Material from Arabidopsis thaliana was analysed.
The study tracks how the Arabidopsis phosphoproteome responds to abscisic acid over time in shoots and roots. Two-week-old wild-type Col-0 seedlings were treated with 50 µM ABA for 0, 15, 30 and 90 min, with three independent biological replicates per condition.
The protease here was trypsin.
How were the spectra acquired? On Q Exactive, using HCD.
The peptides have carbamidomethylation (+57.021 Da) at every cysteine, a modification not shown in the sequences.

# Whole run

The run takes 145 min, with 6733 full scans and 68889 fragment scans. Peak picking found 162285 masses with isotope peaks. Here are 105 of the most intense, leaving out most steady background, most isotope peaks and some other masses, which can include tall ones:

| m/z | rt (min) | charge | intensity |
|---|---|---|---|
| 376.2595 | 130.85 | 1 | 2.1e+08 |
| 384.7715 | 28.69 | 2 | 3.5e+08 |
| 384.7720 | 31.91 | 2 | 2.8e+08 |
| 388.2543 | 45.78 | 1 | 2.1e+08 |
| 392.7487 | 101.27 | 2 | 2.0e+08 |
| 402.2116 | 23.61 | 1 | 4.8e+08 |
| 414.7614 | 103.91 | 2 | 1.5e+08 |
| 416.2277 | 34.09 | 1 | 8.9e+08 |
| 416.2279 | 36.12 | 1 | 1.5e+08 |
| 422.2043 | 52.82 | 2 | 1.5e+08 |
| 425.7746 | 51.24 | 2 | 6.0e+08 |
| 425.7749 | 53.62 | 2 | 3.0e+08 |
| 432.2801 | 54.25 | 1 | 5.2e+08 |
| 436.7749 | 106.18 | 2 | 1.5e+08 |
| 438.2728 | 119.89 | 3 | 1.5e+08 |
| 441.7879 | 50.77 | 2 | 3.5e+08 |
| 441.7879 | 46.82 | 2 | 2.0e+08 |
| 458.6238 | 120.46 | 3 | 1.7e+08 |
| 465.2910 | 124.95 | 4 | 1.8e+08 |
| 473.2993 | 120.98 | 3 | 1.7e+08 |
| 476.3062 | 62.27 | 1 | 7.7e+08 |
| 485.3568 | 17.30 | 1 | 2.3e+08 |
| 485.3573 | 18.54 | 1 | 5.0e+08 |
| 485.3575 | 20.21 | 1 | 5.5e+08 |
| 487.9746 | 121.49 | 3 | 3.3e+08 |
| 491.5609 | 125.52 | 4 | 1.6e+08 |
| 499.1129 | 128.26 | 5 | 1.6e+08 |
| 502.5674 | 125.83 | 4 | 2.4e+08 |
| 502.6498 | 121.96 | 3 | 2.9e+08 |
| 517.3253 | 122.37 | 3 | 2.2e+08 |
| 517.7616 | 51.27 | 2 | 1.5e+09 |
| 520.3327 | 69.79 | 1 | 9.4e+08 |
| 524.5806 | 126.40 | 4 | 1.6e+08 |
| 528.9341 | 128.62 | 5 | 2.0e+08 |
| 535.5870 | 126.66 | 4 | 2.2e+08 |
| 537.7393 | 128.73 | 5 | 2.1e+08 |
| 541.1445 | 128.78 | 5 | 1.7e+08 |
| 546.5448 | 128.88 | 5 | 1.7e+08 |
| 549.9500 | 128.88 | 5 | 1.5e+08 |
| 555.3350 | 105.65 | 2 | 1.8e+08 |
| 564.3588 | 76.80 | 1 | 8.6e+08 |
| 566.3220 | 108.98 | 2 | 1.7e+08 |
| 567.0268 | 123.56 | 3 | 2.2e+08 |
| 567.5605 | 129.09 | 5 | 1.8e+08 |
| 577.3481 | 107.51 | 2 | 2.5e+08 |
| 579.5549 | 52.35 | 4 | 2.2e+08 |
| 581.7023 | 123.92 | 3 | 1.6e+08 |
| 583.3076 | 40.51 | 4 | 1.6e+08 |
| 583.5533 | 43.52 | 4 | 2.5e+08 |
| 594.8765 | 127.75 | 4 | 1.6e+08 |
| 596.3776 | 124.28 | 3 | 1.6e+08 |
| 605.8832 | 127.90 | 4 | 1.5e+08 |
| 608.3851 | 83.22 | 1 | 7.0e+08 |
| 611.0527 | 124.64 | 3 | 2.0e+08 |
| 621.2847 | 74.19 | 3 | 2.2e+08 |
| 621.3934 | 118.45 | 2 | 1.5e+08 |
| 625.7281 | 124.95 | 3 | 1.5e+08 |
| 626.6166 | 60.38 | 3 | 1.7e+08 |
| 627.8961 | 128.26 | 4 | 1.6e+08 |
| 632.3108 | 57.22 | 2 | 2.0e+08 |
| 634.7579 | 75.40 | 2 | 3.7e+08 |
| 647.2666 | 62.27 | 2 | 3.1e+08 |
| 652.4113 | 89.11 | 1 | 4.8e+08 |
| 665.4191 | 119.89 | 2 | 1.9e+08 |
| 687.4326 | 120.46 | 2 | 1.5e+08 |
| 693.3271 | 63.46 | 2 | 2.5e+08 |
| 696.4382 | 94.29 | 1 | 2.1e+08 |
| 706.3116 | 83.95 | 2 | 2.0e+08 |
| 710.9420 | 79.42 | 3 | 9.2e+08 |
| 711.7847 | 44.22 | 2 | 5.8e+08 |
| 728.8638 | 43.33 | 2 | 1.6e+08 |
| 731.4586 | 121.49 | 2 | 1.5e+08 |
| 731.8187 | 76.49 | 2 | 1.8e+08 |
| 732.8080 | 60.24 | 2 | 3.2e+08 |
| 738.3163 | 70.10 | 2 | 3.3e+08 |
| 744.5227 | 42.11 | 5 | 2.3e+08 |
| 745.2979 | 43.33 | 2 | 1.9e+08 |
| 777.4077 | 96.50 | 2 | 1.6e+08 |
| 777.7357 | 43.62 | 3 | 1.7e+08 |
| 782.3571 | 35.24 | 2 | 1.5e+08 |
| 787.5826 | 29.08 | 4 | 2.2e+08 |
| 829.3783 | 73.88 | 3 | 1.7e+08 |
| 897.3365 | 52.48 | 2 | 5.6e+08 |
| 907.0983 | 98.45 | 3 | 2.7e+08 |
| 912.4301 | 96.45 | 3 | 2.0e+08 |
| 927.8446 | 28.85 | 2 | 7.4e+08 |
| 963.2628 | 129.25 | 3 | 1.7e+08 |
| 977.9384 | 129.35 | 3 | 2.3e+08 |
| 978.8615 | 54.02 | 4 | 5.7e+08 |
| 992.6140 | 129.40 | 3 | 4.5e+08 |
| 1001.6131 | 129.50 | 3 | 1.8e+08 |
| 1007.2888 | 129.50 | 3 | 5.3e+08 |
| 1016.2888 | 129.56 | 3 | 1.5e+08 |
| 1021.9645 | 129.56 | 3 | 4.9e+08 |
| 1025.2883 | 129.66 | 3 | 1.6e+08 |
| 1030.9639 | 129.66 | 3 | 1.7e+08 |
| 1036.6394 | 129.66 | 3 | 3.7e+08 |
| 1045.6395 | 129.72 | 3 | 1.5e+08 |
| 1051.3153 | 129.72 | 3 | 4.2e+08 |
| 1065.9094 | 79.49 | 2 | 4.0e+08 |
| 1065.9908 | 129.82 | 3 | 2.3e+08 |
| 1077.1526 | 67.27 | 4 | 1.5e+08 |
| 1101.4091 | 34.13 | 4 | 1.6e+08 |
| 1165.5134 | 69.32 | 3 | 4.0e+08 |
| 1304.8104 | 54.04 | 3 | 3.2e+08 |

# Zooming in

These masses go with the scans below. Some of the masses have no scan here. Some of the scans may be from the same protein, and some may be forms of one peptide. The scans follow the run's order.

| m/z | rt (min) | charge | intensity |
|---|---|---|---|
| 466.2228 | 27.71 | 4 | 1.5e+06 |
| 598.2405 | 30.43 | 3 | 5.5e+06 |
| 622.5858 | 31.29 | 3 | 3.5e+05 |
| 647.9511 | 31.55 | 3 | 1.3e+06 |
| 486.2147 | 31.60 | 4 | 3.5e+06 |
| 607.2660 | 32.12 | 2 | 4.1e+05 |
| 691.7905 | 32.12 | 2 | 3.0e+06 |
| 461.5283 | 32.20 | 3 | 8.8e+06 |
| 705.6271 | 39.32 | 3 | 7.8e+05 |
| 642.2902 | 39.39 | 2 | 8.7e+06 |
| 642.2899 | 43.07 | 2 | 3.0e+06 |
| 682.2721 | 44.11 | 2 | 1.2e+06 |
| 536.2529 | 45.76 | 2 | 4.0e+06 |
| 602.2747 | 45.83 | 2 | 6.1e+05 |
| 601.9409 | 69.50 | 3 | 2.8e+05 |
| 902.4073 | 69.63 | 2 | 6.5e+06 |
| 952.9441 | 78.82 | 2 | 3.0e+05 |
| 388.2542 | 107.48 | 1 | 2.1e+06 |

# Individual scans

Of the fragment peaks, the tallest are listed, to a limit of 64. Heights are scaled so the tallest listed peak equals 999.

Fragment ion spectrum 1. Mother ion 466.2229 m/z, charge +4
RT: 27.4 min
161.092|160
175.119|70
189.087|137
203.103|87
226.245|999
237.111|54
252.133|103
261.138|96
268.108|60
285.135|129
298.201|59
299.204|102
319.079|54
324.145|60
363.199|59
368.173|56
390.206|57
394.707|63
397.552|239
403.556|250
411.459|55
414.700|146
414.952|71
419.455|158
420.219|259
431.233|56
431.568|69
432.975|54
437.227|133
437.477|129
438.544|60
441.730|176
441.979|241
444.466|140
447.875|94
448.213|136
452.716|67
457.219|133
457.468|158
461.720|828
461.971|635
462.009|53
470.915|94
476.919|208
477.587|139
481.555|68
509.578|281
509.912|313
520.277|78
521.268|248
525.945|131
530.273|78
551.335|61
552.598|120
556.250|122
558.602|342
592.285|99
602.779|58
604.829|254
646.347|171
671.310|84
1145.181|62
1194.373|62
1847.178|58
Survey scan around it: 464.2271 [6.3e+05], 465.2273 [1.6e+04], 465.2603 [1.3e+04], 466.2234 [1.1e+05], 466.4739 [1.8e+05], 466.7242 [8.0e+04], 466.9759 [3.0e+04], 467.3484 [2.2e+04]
Suggested sequence: STFHT(ph)PSRPIHTGTSR
Conf.: firm
Fragment matches: 161.092 = a2, 175.119 = y1, 189.087 = b2, 237.111 = b4++, 252.133 = y5-H2O++, 261.138 = y5++, 285.135 = internal-FH, 319.079 = internal-HT(ph), 363.199 = y3, 403.556 = y11+++, 420.219 = y4, 441.730 = prec-H3PO4++++, 441.979 = prec-H3PO4++++ isotope, 444.466 = y15++++, 447.875 = b11+++, 448.213 = b11+++ isotope, 461.720 = prec-H2O++++, 461.971 = prec-NH3++++, 481.555 = b12+++, 509.578 = y13+++, 509.912 = y13+++ isotope, 521.268 = y5, 556.250 = b5-H3PO4, 558.602 = y14+++, 592.285 = y15+++, 602.779 = b10++, 604.829 = y11++, 646.347 = y12-H3PO4++, 671.310 = b11++

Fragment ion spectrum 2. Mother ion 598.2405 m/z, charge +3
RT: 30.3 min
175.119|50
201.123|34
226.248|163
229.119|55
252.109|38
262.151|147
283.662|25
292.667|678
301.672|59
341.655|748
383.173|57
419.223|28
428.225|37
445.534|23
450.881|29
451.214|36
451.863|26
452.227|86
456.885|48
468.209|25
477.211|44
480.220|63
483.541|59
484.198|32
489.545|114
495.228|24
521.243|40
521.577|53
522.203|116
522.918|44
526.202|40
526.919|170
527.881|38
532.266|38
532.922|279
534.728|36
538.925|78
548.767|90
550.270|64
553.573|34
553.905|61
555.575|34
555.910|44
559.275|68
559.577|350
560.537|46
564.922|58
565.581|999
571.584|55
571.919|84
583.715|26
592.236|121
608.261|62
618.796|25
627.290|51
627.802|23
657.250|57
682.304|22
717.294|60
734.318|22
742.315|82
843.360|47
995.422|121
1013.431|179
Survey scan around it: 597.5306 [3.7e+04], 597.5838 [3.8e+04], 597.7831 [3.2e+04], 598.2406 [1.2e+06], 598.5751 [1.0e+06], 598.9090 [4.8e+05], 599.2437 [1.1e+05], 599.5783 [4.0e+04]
Suggested sequence: LDNHFDTST(ph)PRS(ph)SR
Conf.: fair
Next best: LDNHFDTST(ph)PRSS(ph)R, speculative
These differ only in where the modification sits.
Fragment matches, taking the likeliest candidate: 175.119 = y1, 201.123 = a2, 229.119 = b2, 252.109 = internal-NH, 262.151 = y2, 292.667 = y5-H3PO4++, 341.655 = y5++, 383.173 = y6-H3PO4++, 452.227 = a4, 477.211 = y8-H3PO4++, 480.220 = b4, 522.203 = y12+++, 526.202 = y8++, 534.728 = y9-H3PO4++, 565.581 = prec-H3PO4+++, 583.715 = y9++, 592.236 = prec-H2O+++, 608.261 = y10-H3PO4++, 627.290 = b5, 657.250 = y10++, 682.304 = y5, 717.294 = b12-H3PO4++, 742.315 = b6, 843.360 = b7, 1013.431 = b9-H3PO4

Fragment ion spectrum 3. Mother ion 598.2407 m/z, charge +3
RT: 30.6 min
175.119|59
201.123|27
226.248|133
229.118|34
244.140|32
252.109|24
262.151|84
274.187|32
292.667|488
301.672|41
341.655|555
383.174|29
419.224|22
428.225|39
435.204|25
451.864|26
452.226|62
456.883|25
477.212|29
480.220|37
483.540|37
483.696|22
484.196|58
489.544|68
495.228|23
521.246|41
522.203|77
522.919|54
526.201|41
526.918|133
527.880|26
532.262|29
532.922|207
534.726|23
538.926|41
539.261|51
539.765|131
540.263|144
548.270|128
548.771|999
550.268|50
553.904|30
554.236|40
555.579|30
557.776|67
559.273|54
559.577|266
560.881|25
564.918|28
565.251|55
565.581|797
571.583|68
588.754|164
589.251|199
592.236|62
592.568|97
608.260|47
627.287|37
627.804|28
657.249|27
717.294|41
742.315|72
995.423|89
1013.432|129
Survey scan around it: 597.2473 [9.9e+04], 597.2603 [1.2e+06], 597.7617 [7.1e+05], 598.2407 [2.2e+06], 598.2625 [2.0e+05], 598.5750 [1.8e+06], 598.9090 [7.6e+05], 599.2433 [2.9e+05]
Suggested sequence: LDNHFDTST(ph)PRS(ph)SR
Conf.: fair
Next best: LDNHFDTST(ph)PRSS(ph)R, speculative
These differ only in where the modification sits.
Fragment matches, taking the likeliest candidate: 175.119 = y1, 201.123 = a2, 229.118 = b2, 244.140 = y2-H2O, 252.109 = internal-NH, 262.151 = y2, 292.667 = y5-H3PO4++, 341.655 = y5++, 383.174 = y6-H3PO4++, 452.226 = a4, 477.212 = y8-H3PO4++, 480.220 = b4, 522.203 = y12+++, 526.201 = y8++, 534.726 = y9-H3PO4++, 565.581 = prec-H3PO4+++, 592.236 = prec-H2O+++, 592.568 = prec-NH3+++, 608.260 = y10-H3PO4++, 627.287 = b5, 657.249 = y10++, 717.294 = b12-H3PO4++, 742.315 = b6, 1013.432 = b9-H3PO4

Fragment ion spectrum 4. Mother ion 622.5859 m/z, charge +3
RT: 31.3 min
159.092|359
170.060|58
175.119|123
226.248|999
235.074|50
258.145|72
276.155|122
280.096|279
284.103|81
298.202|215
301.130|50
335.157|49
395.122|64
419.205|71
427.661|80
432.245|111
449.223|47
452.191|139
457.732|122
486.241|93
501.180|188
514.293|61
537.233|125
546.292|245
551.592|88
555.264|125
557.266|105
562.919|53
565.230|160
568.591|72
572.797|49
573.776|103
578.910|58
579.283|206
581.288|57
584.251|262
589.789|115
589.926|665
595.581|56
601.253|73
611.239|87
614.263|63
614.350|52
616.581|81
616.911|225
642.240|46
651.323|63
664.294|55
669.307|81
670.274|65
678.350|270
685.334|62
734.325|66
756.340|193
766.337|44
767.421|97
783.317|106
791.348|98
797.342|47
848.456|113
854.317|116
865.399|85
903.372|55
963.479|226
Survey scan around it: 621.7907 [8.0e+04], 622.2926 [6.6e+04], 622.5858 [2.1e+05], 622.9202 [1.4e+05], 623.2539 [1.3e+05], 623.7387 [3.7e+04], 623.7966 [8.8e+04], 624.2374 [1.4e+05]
Suggested sequence: WNKGS(ph)LVM(ox)SNS(ph)SSHR
Conf.: fair
Next best: WNKGS(ph)LVM(ox)SNSS(ph)SHR, speculative; WNKGS(ph)LVM(ox)SNSSS(ph)HR, speculative
These differ only in where the modification sits.
Fragment matches, taking the likeliest candidate: 159.092 = imm(W), 175.119 = y1, 235.074 = internal-M(ox)S, 284.103 = b2-NH3, 301.130 = b2, 335.157 = y6-H3PO4++, 427.661 = y7++, 452.191 = y8-H3PO4++, 457.732 = b8-H3PO4++, 486.241 = b4, 501.180 = y8++, 555.264 = b5-H3PO4, 589.926 = prec-H3PO4+++, 601.253 = prec-CH4SO+++, 616.581 = prec-H2O+++, 616.911 = prec-NH3+++, 669.307 = y6-H3PO4, 670.274 = y12-H3PO4++, 734.325 = y13-H3PO4++, 756.340 = y7-H3PO4, 766.337 = b6, 767.421 = b7-H3PO4, 783.317 = y13++, 791.348 = y14-H3PO4++, 797.342 = b14-H3PO4++, 854.317 = y7, 865.399 = b7, 903.372 = y8-H3PO4

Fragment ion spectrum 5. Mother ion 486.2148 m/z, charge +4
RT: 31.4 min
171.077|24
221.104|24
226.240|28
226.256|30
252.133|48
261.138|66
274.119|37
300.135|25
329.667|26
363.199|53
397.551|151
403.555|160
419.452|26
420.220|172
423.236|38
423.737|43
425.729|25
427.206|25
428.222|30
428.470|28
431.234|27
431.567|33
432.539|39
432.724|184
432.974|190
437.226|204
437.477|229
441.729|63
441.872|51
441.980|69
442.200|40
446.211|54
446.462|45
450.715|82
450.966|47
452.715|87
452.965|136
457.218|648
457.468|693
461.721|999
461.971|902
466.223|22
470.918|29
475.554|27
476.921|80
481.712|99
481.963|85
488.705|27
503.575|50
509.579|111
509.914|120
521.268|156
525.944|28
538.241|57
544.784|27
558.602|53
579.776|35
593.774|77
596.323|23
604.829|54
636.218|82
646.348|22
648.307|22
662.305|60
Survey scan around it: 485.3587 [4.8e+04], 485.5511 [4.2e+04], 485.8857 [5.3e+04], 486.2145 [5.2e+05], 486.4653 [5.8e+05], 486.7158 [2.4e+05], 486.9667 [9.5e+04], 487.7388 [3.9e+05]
Relative to scan 1, the neutral mass is about 79.97 Da heavier. Recurring here: that scan's y3, y4, y5, y5++, y11++, y11+++, y13+++ and y14+++.
Suggested sequence: S(ph)TFHT(ph)PSRPIHTGTSR
Conf.: tentative
Next best: ST(ph)FHT(ph)PSRPIHTGTSR, speculative
These differ only in where the modification sits.
Fragment matches, taking the likeliest candidate: 171.077 = b2-H3PO4, 252.133 = y5-H2O++, 261.138 = y5++, 329.667 = y6++, 363.199 = y3, 403.555 = y11+++, 420.220 = y4, 425.729 = y8-H2O++, 461.721 = prec-H3PO4++++, 461.971 = prec-H3PO4++++ isotope, 481.712 = prec-H2O++++, 481.963 = prec-NH3++++, 488.705 = b8-H3PO4++, 509.579 = y13+++, 509.914 = y13+++ isotope, 521.268 = y5, 558.602 = y14+++, 593.774 = b10-H3PO4++, 604.829 = y11++, 636.218 = b5-H3PO4, 646.348 = y12-H3PO4++, 662.305 = b11-H3PO4++

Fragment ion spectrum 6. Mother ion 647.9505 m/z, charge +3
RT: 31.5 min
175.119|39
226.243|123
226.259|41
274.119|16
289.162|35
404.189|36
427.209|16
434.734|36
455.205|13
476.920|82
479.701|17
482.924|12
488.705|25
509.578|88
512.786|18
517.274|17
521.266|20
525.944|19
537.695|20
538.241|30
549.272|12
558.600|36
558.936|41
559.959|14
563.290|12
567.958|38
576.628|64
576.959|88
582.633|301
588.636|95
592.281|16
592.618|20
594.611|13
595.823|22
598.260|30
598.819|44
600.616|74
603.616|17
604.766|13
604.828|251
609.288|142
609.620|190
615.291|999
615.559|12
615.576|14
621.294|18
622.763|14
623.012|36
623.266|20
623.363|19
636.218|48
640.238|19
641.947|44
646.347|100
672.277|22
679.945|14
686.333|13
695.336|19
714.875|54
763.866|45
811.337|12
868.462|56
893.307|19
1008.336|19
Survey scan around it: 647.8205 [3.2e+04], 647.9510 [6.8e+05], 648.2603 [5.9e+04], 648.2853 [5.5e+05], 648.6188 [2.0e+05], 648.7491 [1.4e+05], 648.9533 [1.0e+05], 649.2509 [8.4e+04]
Relative to scan 1, the neutral mass is about 79.97 Da heavier. Shared peaks include scan 1's y1, y5, y11++, y13+++, y14+++ and y15+++.
Suggested sequence: S(ph)TFHT(ph)PSRPIHTGTSR
Conf.: fair
Next best: ST(ph)FHT(ph)PSRPIHTGTSR, speculative
These differ only in where the modification sits.
Fragment matches, taking the likeliest candidate: 175.119 = y1, 434.734 = y8++, 455.205 = b4-H3PO4, 488.705 = b8-H3PO4++, 509.578 = y13+++, 512.786 = y9++, 521.266 = y5, 537.695 = b8++, 558.600 = y14+++, 558.936 = y14+++ isotope, 592.281 = y15+++, 592.618 = y15+++ isotope, 595.823 = y11-H2O++, 604.828 = y11++, 615.291 = prec-H3PO4+++, 636.218 = b5-H3PO4, 641.947 = prec-H2O+++, 646.347 = y12-H3PO4++, 686.333 = y12-H2O++, 695.336 = y12++, 714.875 = y13-H3PO4++, 763.866 = y13++, 868.462 = y8

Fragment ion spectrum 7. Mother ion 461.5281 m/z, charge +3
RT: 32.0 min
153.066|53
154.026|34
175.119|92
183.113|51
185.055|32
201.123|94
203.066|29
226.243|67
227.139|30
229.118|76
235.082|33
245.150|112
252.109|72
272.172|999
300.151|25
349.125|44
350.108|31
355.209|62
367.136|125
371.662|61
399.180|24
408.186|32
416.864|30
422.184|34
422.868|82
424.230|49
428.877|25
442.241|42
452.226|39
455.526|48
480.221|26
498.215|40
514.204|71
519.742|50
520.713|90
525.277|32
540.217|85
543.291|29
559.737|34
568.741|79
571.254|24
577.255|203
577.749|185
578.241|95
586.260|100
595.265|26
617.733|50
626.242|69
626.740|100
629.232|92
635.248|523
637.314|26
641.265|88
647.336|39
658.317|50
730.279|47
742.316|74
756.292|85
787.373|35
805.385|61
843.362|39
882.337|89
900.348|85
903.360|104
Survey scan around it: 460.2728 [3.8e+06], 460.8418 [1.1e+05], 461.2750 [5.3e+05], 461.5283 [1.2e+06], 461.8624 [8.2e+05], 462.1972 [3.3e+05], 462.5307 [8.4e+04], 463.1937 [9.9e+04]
Suggested sequence: LDNHFDTST(ph)PR
Conf.: good
Next best: LDNHFDTS(ph)TPR, speculative
These differ only in where the modification sits.
Fragment matches, taking the likeliest candidate: 175.119 = y1, 201.123 = a2, 229.118 = b2, 252.109 = internal-NH, 272.172 = y2, 355.209 = y3-H3PO4, 367.136 = internal-DNH, 371.662 = b6++, 399.180 = internal-NHF, 422.184 = b7++, 442.241 = y4-H3PO4, 452.226 = a4, 455.526 = prec-H2O+++, 480.221 = b4, 514.204 = internal-DNHF, 520.713 = y8++, 540.217 = y4, 543.291 = y5-H3PO4, 586.260 = y10-H3PO4++, 626.242 = y10-H2O++, 626.740 = y10-NH3++, 635.248 = y10++, 641.265 = y5, 658.317 = y6-H3PO4, 742.316 = b6, 756.292 = y6, 805.385 = y7-H3PO4, 843.362 = b7, 903.360 = y7

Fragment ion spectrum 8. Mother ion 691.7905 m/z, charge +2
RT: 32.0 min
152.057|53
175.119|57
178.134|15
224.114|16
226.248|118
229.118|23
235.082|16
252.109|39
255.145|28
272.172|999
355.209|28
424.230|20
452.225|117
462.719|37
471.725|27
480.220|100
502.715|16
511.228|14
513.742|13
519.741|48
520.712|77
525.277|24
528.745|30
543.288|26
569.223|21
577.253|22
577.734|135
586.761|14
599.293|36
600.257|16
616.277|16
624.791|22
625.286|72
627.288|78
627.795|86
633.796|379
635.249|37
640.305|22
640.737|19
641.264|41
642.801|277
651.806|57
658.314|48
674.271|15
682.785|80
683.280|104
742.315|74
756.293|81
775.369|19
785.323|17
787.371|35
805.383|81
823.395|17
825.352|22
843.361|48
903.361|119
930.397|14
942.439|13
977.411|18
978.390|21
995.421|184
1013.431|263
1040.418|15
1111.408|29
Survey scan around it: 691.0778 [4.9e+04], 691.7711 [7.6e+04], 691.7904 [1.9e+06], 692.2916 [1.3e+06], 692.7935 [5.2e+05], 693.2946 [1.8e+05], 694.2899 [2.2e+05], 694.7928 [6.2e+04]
The same neutral mass as scan 7, in a different charge state and at about the same time. Recurring here: that scan's b7, y1, y2, y5, y6, y7, y8++ and y10++.
Suggested sequence: LDNHFDTST(ph)PR
Conf.: firm
Fragment matches: 175.119 = y1, 224.114 = internal-NH-CO, 229.118 = b2, 252.109 = internal-NH, 255.145 = y2-NH3, 272.172 = y2, 355.209 = y3-H3PO4, 452.225 = a4, 471.725 = y8-H3PO4++, 480.220 = b4, 520.712 = y8++, 528.745 = y9-H3PO4++, 543.288 = y5-H3PO4, 569.223 = y9-NH3++, 577.734 = y9++, 599.293 = a5, 627.288 = b5, 635.249 = y10++, 641.264 = y5, 642.801 = prec-H3PO4++, 658.314 = y6-H3PO4, 682.785 = prec-H2O++, 683.280 = prec-NH3++, 742.315 = b6, 756.293 = y6, 805.383 = y7-H3PO4, 825.352 = b7-H2O, 843.361 = b7, 903.361 = y7, 930.397 = b8, 942.439 = y8-H3PO4, 1013.431 = b9-H3PO4, 1040.418 = y8, 1111.408 = b9

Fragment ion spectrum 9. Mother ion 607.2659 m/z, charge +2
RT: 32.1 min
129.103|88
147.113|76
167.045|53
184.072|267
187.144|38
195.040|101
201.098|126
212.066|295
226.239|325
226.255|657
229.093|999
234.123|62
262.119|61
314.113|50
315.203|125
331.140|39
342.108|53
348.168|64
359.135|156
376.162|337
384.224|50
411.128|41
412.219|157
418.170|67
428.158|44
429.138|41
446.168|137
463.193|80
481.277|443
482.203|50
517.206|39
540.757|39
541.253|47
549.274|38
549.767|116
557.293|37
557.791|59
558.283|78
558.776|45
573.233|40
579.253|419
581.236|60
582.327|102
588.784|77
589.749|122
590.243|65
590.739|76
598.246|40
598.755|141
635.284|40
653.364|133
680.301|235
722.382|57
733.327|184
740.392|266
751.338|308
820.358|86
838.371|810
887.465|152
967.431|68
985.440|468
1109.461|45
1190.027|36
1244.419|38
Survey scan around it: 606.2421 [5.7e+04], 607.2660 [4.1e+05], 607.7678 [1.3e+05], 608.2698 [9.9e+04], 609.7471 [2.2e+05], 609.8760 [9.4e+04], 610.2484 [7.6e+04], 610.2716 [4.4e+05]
Suggested sequence: NNFSATPS(ph)PAK
Conf.: firm
Fragment matches: 129.103 = y1-H2O, 147.113 = y1, 201.098 = a2, 212.066 = b2-NH3, 229.093 = b2, 234.123 = internal-NF-CO, 262.119 = internal-NF, 315.203 = y3, 348.168 = a3, 359.135 = b3-NH3, 376.162 = b3, 384.224 = y4-H3PO4, 446.168 = b4-NH3, 463.193 = b4, 481.277 = y5-H3PO4, 482.203 = y4, 517.206 = b5-NH3, 558.283 = prec-H3PO4++, 579.253 = y5, 582.327 = y6-H3PO4, 598.755 = prec-NH3++, 635.284 = b6, 653.364 = y7-H3PO4, 680.301 = y6, 733.327 = y7-H2O, 740.392 = y8-H3PO4, 751.338 = y7, 820.358 = y8-H2O, 838.371 = y8, 887.465 = y9-H3PO4, 967.431 = y9-H2O, 985.440 = y9

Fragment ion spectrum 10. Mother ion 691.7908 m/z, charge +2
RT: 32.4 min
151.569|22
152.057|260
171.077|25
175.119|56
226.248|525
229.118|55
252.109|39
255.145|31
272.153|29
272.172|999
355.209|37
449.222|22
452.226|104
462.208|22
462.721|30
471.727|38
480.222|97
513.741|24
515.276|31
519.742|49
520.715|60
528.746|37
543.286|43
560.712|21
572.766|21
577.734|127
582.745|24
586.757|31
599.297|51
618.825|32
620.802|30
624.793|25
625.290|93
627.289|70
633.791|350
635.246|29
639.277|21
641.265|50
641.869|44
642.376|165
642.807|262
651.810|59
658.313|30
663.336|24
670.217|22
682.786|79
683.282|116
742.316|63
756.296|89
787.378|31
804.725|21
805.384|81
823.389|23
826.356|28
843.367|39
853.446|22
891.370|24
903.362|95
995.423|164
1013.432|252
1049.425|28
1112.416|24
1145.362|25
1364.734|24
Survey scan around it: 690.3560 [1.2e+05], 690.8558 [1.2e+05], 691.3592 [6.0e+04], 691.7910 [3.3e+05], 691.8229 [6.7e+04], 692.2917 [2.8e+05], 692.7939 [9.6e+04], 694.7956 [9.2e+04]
The same precursor as scan 8 and at about the same time. Recurring here: scan 8's y1, y2, y5, y6, y7, y8++, y9++ and y10++.
Suggested sequence: LDNHFDTST(ph)PR
Conf.: good
Fragment matches: 175.119 = y1, 229.118 = b2, 252.109 = internal-NH, 255.145 = y2-NH3, 272.153 = y5-H3PO4++, 272.172 = y2, 355.209 = y3-H3PO4, 452.226 = a4, 462.208 = b4-H2O, 471.727 = y8-H3PO4++, 480.222 = b4, 520.715 = y8++, 528.746 = y9-H3PO4++, 543.286 = y5-H3PO4, 577.734 = y9++, 599.297 = a5, 627.289 = b5, 635.246 = y10++, 641.265 = y5, 642.807 = prec-H3PO4++, 658.313 = y6-H3PO4, 682.786 = prec-H2O++, 683.282 = prec-NH3++, 742.316 = b6, 756.296 = y6, 805.384 = y7-H3PO4, 843.367 = b7, 903.362 = y7, 1013.432 = b9-H3PO4

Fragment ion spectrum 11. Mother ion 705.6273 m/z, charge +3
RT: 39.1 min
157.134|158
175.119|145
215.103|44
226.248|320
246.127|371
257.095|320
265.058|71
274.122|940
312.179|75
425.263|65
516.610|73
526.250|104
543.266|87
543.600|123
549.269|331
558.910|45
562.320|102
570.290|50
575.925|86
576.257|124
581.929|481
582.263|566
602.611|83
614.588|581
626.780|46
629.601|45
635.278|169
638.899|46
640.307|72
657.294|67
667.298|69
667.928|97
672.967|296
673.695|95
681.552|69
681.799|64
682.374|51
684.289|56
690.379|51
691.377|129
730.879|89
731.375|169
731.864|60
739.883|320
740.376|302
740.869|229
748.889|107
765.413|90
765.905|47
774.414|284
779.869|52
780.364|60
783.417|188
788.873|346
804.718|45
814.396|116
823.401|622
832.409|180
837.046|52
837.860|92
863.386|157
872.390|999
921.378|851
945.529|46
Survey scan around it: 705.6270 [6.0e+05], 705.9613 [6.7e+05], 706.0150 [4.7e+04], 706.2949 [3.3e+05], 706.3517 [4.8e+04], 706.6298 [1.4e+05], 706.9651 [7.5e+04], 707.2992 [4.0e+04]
Suggested sequence: LCPS(ph)PLS(ph)QSS(ph)KQHHIR
Conf.: speculative
Next best: LCPS(ph)PLSQS(ph)S(ph)KQHHIR, speculative; LCPS(ph)PLS(ph)QS(ph)SKQHHIR, speculative
These differ only in where the modification sits.
Fragment matches, taking the likeliest candidate: 175.119 = y1, 246.127 = a2, 274.122 = b2, 425.263 = y3, 562.320 = y4, 614.588 = y14+++, 667.928 = y15+++, 672.967 = prec-H3PO4+++, 684.289 = y10++, 690.379 = y5, 872.390 = y14-H3PO4++, 921.378 = y14++

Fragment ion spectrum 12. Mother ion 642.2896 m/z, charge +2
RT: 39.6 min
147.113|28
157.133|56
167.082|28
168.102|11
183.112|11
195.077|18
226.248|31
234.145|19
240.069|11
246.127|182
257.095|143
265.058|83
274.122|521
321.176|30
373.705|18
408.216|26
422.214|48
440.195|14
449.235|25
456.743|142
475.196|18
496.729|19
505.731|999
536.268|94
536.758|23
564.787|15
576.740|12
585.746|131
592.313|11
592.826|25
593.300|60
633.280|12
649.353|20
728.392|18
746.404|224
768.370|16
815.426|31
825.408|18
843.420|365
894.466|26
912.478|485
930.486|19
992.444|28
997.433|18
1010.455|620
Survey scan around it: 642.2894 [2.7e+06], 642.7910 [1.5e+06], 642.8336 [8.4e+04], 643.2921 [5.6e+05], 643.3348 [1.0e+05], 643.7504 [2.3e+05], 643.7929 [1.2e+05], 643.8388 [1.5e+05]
Suggested sequence: LCPS(ph)PLSQSSK
Conf.: firm
Fragment matches: 147.113 = y1, 234.145 = y2, 246.127 = a2, 265.058 = internal-PS(ph), 274.122 = b2, 321.176 = y3, 373.705 = y7++, 408.216 = y8-H3PO4++, 440.195 = b4-H3PO4, 449.235 = y4, 456.743 = y9-H3PO4++, 475.196 = internal-PS(ph)PL, 496.729 = y9-H2O++, 505.731 = y9++, 536.268 = y5, 536.758 = y10-H3PO4++, 576.740 = y10-H2O++, 585.746 = y10++, 593.300 = prec-H3PO4++, 633.280 = prec-H2O++, 649.353 = y6, 728.392 = y7-H2O, 746.404 = y7, 815.426 = y8-H3PO4, 912.478 = y9-H3PO4, 992.444 = y9-H2O, 1010.455 = y9

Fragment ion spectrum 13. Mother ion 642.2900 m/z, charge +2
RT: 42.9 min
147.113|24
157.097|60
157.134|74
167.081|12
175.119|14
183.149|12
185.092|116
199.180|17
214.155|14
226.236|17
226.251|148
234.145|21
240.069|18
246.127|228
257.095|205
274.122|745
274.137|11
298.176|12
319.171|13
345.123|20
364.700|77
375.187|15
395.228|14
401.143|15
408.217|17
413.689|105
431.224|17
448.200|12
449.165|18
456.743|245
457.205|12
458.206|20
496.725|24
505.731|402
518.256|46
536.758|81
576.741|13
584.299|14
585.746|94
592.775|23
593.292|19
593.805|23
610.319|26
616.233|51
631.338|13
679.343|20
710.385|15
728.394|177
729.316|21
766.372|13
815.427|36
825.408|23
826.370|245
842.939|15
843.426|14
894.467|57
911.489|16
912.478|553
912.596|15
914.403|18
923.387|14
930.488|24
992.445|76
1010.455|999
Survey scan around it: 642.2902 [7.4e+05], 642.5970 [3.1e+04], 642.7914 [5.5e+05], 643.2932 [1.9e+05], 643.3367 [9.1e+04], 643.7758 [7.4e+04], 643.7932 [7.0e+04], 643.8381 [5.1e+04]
The same precursor as scan 12, but 3 min later. A modification may sit on another residue here, which would move the fragments between the two sites. Recurring here: that scan's b2, y1, y2, y9, y9++ and y10++.
Suggested sequence: LCPSPLSQS(ph)SK
Conf.: good
Next best: LCPSPLSQSS(ph)K, speculative
These differ only in where the modification sits.
Fragment matches, taking the likeliest candidate: 147.113 = y1, 157.097 = internal-PS-CO, 167.081 = internal-PS-H2O, 185.092 = internal-PS, 234.145 = y2, 246.127 = a2, 274.122 = b2, 298.176 = internal-SPL, 345.123 = internal-CPS, 364.700 = y7-H3PO4++, 395.228 = internal-PSPL, 401.143 = y3, 408.217 = y8-H3PO4++, 413.689 = y7++, 431.224 = y4-H3PO4, 448.200 = y8-H2O++, 456.743 = y9-H3PO4++, 457.205 = y8++, 458.206 = b4, 496.725 = y9-H2O++, 505.731 = y9++, 518.256 = y5-H3PO4, 536.758 = y10-H3PO4++, 576.741 = y10-H2O++, 585.746 = y10++, 610.319 = internal-PSPLSQ, 616.233 = y5, 631.338 = y6-H3PO4, 728.394 = y7-H3PO4, 729.316 = y6, 815.427 = y8-H3PO4, 826.370 = y7, 912.478 = y9-H3PO4, 992.445 = y9-H2O, 1010.455 = y9

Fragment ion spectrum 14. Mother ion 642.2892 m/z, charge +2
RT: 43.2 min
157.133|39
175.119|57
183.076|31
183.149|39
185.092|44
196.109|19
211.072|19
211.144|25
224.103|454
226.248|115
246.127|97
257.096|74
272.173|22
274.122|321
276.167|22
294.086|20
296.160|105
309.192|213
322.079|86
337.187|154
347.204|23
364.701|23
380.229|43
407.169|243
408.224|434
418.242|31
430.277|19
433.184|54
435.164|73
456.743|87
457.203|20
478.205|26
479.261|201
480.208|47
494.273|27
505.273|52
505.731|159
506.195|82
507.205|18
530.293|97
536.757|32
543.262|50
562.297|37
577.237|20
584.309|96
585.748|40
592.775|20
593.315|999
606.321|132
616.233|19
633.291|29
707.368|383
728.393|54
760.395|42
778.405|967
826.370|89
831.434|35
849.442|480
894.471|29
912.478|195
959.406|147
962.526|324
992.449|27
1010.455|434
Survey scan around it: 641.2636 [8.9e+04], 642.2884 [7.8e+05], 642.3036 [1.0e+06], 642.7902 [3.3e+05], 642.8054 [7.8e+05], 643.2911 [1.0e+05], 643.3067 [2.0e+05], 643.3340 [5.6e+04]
The same precursor as scan 12, but 4 min later. A modification may sit on another residue here, which would move the fragments between the two sites. Recurring here: scan 12's b2, y9, y9++ and y10++.
Suggested sequence: LCPSPLSQSS(ph)K
Conf.: fair
Next best: LCPSPLSQS(ph)SK, speculative; LCPSPLS(ph)QSSK, speculative
These differ only in where the modification sits.
Fragment matches, taking the likeliest candidate: 246.127 = a2, 274.122 = b2, 364.701 = y7-H3PO4++, 456.743 = y9-H3PO4++, 457.203 = y8++, 505.731 = y9++, 536.757 = y10-H3PO4++, 577.237 = y10-NH3++, 585.748 = y10++, 616.233 = y5, 728.393 = y7-H3PO4, 826.370 = y7, 912.478 = y9-H3PO4, 992.449 = y9-H2O, 1010.455 = y9

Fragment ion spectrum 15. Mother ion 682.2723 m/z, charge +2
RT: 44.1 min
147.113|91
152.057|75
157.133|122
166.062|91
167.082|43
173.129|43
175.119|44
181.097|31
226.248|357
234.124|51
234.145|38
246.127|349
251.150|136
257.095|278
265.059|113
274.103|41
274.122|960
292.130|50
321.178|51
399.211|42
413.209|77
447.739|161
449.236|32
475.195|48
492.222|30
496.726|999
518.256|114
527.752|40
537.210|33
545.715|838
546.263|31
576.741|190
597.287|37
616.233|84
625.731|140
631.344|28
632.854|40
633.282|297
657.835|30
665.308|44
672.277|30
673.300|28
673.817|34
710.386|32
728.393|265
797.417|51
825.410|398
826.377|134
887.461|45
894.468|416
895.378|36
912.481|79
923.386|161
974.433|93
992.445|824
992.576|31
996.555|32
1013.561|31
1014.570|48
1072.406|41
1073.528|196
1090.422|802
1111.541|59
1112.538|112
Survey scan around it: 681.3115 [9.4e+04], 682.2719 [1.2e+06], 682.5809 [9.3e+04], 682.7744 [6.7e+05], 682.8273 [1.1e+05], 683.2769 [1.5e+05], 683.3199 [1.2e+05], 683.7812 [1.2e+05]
Relative to scan 13, the neutral mass is about 79.96 Da heavier. Shared peaks include that scan's b2, y1, y2, y5 and y7. Moved by the same mass, divided by the ion's charge: scan 13's y9 to 1090.422, y9++ to 545.715, y10++ to 625.731.
Suggested sequence: LCPS(ph)PLS(ph)QSSK
Conf.: firm
Fragment matches: 147.113 = y1, 234.145 = y2, 246.127 = a2, 265.059 = internal-PS(ph), 274.122 = b2, 321.178 = y3, 449.236 = y4, 475.195 = internal-PS(ph)PL, 496.726 = y9-H3PO4++, 518.256 = y5-H3PO4, 545.715 = y9++, 576.741 = y10-H3PO4++, 616.233 = y5, 625.731 = y10++, 631.344 = y6-H3PO4, 633.282 = prec-H3PO4++, 728.393 = y7-H3PO4, 826.377 = y7, 992.445 = y9-H3PO4, 1072.406 = y9-H2O, 1090.422 = y9

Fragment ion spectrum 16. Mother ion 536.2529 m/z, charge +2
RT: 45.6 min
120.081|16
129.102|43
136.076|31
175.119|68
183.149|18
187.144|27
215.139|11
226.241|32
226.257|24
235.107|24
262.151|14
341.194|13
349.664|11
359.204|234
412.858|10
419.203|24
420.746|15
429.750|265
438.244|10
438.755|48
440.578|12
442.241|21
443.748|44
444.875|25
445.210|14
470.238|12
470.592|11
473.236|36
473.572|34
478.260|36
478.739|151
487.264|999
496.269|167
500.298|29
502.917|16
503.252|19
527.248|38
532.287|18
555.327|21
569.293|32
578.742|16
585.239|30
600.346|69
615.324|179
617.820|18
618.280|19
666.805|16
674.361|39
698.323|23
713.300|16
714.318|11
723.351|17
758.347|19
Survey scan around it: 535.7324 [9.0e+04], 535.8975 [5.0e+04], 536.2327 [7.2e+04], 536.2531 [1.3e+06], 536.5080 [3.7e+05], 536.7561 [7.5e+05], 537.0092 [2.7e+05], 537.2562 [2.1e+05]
Suggested sequence: DFRLT(ph)PSR
Conf.: firm
Fragment matches: 120.081 = imm(F), 175.119 = y1, 235.107 = a2, 262.151 = y2, 341.194 = y3-H2O, 359.204 = y3, 419.203 = b3, 429.750 = y7-H3PO4++, 442.241 = y4-H3PO4, 478.739 = y7++, 487.264 = prec-H3PO4++, 527.248 = prec-H2O++, 532.287 = b4, 555.327 = y5-H3PO4, 615.324 = b5-H3PO4, 713.300 = b5

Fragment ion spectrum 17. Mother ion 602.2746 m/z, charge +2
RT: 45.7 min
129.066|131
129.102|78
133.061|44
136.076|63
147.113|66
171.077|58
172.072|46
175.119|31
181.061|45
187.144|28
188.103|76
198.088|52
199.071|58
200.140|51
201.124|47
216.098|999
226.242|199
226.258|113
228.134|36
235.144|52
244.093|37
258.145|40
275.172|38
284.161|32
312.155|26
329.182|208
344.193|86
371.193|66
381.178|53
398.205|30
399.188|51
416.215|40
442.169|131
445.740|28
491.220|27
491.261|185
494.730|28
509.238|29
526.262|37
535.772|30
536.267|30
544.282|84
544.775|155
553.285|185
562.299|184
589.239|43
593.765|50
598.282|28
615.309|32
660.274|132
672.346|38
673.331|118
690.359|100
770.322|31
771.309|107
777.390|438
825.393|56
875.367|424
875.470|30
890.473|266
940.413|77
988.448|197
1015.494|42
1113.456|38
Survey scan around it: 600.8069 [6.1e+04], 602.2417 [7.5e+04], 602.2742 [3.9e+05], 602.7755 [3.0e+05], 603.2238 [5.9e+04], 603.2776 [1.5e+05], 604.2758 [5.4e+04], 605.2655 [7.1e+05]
Suggested sequence: TNLSQAFS(ph)QK
Conf.: firm
Fragment matches: 129.102 = y1-H2O, 147.113 = y1, 188.103 = a2, 198.088 = b2-H2O, 199.071 = b2-NH3, 200.140 = internal-NL-CO, 201.124 = internal-LS, 216.098 = b2, 228.134 = internal-NL, 258.145 = y2-NH3, 275.172 = y2, 312.155 = b3-NH3, 329.182 = b3, 344.193 = y3-H3PO4, 398.205 = b4-H2O, 399.188 = b4-NH3, 416.215 = b4, 442.169 = y3, 445.740 = y8-H3PO4++, 491.261 = y4-H3PO4, 494.730 = y8++, 526.262 = b5-H2O, 553.285 = prec-H3PO4++, 562.299 = y5-H3PO4, 589.239 = y4, 593.765 = prec-NH3++, 598.282 = b6-NH3, 615.309 = b6, 660.274 = y5, 690.359 = y6-H3PO4, 770.322 = y6-H2O, 771.309 = y6-NH3, 777.390 = y7-H3PO4, 875.367 = y7, 890.473 = y8-H3PO4, 988.448 = y8

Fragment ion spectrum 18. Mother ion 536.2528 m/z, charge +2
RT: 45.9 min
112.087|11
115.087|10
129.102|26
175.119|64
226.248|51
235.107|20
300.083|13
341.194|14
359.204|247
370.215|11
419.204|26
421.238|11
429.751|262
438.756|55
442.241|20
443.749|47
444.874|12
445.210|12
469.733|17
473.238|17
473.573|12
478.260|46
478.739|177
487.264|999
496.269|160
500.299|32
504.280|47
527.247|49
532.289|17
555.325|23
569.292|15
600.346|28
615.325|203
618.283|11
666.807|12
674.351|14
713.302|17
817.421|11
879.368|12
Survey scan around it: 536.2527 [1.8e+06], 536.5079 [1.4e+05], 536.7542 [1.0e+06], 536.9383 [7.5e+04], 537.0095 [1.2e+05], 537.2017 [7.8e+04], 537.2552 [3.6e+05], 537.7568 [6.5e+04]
The same precursor as scan 16 and at about the same time. The peaks in common include scan 16's b3, b4, b5, y1, y3 and y7++.
Suggested sequence: DFRLT(ph)PSR
Conf.: firm
Fragment matches: 112.087 = imm(R-NH3), 175.119 = y1, 235.107 = a2, 341.194 = y3-H2O, 359.204 = y3, 419.204 = b3, 429.751 = y7-H3PO4++, 442.241 = y4-H3PO4, 469.733 = y7-H2O++, 478.739 = y7++, 487.264 = prec-H3PO4++, 527.247 = prec-H2O++, 532.289 = b4, 555.325 = y5-H3PO4, 615.325 = b5-H3PO4, 713.302 = b5, 879.368 = b7-H2O

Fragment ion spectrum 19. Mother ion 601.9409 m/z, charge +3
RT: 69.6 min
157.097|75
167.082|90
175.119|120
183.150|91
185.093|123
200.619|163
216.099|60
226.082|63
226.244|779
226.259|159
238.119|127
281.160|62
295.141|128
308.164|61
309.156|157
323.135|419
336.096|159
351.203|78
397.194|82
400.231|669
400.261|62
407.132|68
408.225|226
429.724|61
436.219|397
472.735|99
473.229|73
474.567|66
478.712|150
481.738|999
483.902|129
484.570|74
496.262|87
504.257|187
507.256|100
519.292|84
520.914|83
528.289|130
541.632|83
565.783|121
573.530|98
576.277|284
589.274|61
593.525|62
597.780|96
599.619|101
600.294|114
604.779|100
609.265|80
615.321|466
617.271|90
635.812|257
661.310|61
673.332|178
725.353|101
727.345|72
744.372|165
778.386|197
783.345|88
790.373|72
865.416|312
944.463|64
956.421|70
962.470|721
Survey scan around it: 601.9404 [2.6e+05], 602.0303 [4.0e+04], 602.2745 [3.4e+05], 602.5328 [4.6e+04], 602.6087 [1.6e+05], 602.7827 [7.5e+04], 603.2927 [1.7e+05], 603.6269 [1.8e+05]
Suggested sequence: (pyro)-QNPLAS(ph)PAPSYSQPQR
Conf.: firm
Fragment matches: 157.097 = internal-PS-CO, 167.082 = internal-PS-H2O, 175.119 = y1, 185.093 = internal-PS, 200.619 = y3++, 216.099 = internal-SQ, 226.082 = b2, 295.141 = a3, 308.164 = y5++, 323.135 = b3, 336.096 = internal-AS(ph)P, 400.231 = y3, 407.132 = internal-AS(ph)PA, 408.225 = a4, 436.219 = b4, 472.735 = y8-H2O++, 473.229 = y8-NH3++, 481.738 = y8++, 507.256 = b5, 528.289 = y4, 565.783 = y10++, 576.277 = b6-H3PO4, 600.294 = y11-H3PO4++, 615.321 = y5, 617.271 = internal-PLAS(ph)PA, 635.812 = y12-H3PO4++, 673.332 = b7-H3PO4, 744.372 = b8-H3PO4, 778.386 = y6, 865.416 = y7, 944.463 = y8-H2O, 962.470 = y8

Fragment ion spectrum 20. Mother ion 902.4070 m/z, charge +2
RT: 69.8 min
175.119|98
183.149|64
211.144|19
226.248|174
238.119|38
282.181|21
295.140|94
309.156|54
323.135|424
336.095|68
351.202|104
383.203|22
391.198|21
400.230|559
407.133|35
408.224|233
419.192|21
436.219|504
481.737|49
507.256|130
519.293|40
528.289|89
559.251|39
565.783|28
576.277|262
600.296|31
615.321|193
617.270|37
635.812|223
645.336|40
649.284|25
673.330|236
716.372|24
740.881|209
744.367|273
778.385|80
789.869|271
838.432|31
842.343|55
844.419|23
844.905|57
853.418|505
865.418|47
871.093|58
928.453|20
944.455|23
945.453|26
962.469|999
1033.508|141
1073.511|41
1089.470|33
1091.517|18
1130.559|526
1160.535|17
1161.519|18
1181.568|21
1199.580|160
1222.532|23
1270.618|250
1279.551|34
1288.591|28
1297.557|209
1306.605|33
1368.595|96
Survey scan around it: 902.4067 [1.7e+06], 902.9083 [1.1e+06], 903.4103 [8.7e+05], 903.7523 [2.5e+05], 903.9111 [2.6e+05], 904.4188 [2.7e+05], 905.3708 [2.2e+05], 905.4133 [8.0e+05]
Same neutral mass as scan 19, in a different charge state and at about the same time. The peaks in common include that scan's y3, y4, y5, y6, y7, y8, y8++ and y10++.
Suggested sequence: (pyro)-QNPLAS(ph)PAPSYSQPQR
Conf.: firm
Fragment matches: 175.119 = y1, 183.149 = internal-PL-CO, 211.144 = internal-PL, 282.181 = internal-PLA, 295.140 = a3, 323.135 = b3, 336.095 = internal-AS(ph)P, 383.203 = y3-NH3, 400.230 = y3, 407.133 = internal-AS(ph)PA, 408.224 = a4, 419.192 = b4-NH3, 436.219 = b4, 481.737 = y8++, 507.256 = b5, 528.289 = y4, 565.783 = y10++, 576.277 = b6-H3PO4, 600.296 = y11-H3PO4++, 615.321 = y5, 617.270 = internal-PLAS(ph)PA, 635.812 = y12-H3PO4++, 649.284 = y11++, 673.330 = b7-H3PO4, 740.881 = y14-H3PO4++, 744.367 = b8-H3PO4, 778.385 = y6, 789.869 = y14++, 842.343 = b8, 853.418 = prec-H3PO4++, 865.418 = y7, 928.453 = b10-H3PO4, 944.455 = y8-H2O, 945.453 = y8-H2O isotope, 962.469 = y8, 1033.508 = y9, 1091.517 = b11-H3PO4, 1130.559 = y10, 1199.580 = y11-H3PO4, 1270.618 = y12-H3PO4, 1279.551 = y11-H2O, 1297.557 = y11, 1306.605 = b13-H3PO4, 1368.595 = y12

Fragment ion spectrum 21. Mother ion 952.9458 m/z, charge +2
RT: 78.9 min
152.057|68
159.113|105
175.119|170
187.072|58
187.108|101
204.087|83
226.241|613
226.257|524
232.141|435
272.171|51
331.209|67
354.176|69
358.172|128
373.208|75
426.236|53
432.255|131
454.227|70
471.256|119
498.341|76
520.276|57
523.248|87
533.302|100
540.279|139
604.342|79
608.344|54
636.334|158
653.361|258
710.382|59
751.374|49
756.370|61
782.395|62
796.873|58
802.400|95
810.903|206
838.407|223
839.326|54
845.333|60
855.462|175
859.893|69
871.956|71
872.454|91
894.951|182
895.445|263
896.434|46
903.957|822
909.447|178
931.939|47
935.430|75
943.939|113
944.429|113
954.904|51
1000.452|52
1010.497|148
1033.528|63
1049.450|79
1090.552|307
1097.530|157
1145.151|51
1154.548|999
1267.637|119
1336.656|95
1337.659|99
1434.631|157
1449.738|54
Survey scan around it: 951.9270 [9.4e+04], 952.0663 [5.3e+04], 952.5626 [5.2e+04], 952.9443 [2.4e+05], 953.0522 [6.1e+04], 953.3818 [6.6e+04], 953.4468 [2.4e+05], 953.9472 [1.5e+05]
Suggested sequence: SVGNLS(ph)IGSTASM(ox)ATTVGR
Conf.: firm
Fragment matches: 159.113 = a2, 175.119 = y1, 187.108 = b2, 232.141 = y2, 331.209 = y3, 358.172 = b4, 373.208 = internal-ATTV, 432.255 = y4, 454.227 = b5-NH3, 471.256 = b5, 533.302 = y5, 540.279 = b6-H3PO4, 604.342 = y6, 653.361 = b7-H3PO4, 710.382 = b8-H3PO4, 751.374 = y7, 782.395 = y16-H3PO4++, 810.903 = y17-H3PO4++, 838.407 = y8, 859.893 = y17++, 903.957 = prec-H3PO4++, 909.447 = y9, 943.939 = prec-H2O++, 944.429 = prec-NH3++, 1010.497 = y10, 1033.528 = y11-CH4SO, 1090.552 = y12-CH4SO, 1097.530 = y11, 1154.548 = y12, 1267.637 = y13, 1336.656 = y14-H3PO4, 1337.659 = y14-H3PO4 isotope, 1434.631 = y14, 1449.738 = y15-H3PO4

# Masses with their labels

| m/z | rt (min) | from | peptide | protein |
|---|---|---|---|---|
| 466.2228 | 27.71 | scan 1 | STFHT(ph)PSRPIHTGTSR | IQD14 |
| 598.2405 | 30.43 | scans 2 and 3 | LDNHFDTST(ph)PRS(ph)SR (site uncertain) | IQD14 |
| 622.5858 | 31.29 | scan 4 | WNKGS(ph)LVM(ox)SNS(ph)SSHR (site uncertain) | IQD14 |
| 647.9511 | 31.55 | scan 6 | S(ph)TFHT(ph)PSRPIHTGTSR (site uncertain) | IQD14 |
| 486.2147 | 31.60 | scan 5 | S(ph)TFHT(ph)PSRPIHTGTSR (site uncertain) | IQD14 |
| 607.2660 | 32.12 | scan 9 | NNFSATPS(ph)PAK | IQD18 |
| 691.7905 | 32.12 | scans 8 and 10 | LDNHFDTST(ph)PR | IQD14 |
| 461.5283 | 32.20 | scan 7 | LDNHFDTST(ph)PR (site uncertain) | IQD14 |
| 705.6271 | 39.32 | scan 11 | LCPS(ph)PLS(ph)QSS(ph)KQHHIR (site uncertain) | IQD14 |
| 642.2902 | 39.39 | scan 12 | LCPS(ph)PLSQSSK | IQD14 |
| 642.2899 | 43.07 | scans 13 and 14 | LCPSPLSQS(ph)SK (site uncertain) | IQD14 |
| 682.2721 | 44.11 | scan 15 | LCPS(ph)PLS(ph)QSSK | IQD14 |
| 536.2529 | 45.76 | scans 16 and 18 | DFRLT(ph)PSR | IQD14 |
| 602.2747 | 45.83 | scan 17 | TNLSQAFS(ph)QK | IQD18 |
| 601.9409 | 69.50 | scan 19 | (pyro)-QNPLAS(ph)PAPSYSQPQR | IQD14 |
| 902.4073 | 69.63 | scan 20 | (pyro)-QNPLAS(ph)PAPSYSQPQR | IQD14 |
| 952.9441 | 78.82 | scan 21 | SVGNLS(ph)IGSTASM(ox)ATTVGR | IQD14 |
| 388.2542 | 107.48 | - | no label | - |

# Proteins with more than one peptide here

- Scans 1, 2, 3, 4, 5, 6, 7, 8, 10, 11, 12, 13, 14, 15, 16, 18, 19, 20 and 21: 9 peptides of Protein IQ-DOMAIN 14 (IQD14, Q8LPG9). These scans cover residues 471-540, 611-625 and 643-661 of its 668 residues.
- Scans 9 and 17: 2 peptides of Protein IQ-DOMAIN 18 (IQD18, Q9MAM4). These scans cover residues 255-264 and 354-364 of its 527 residues.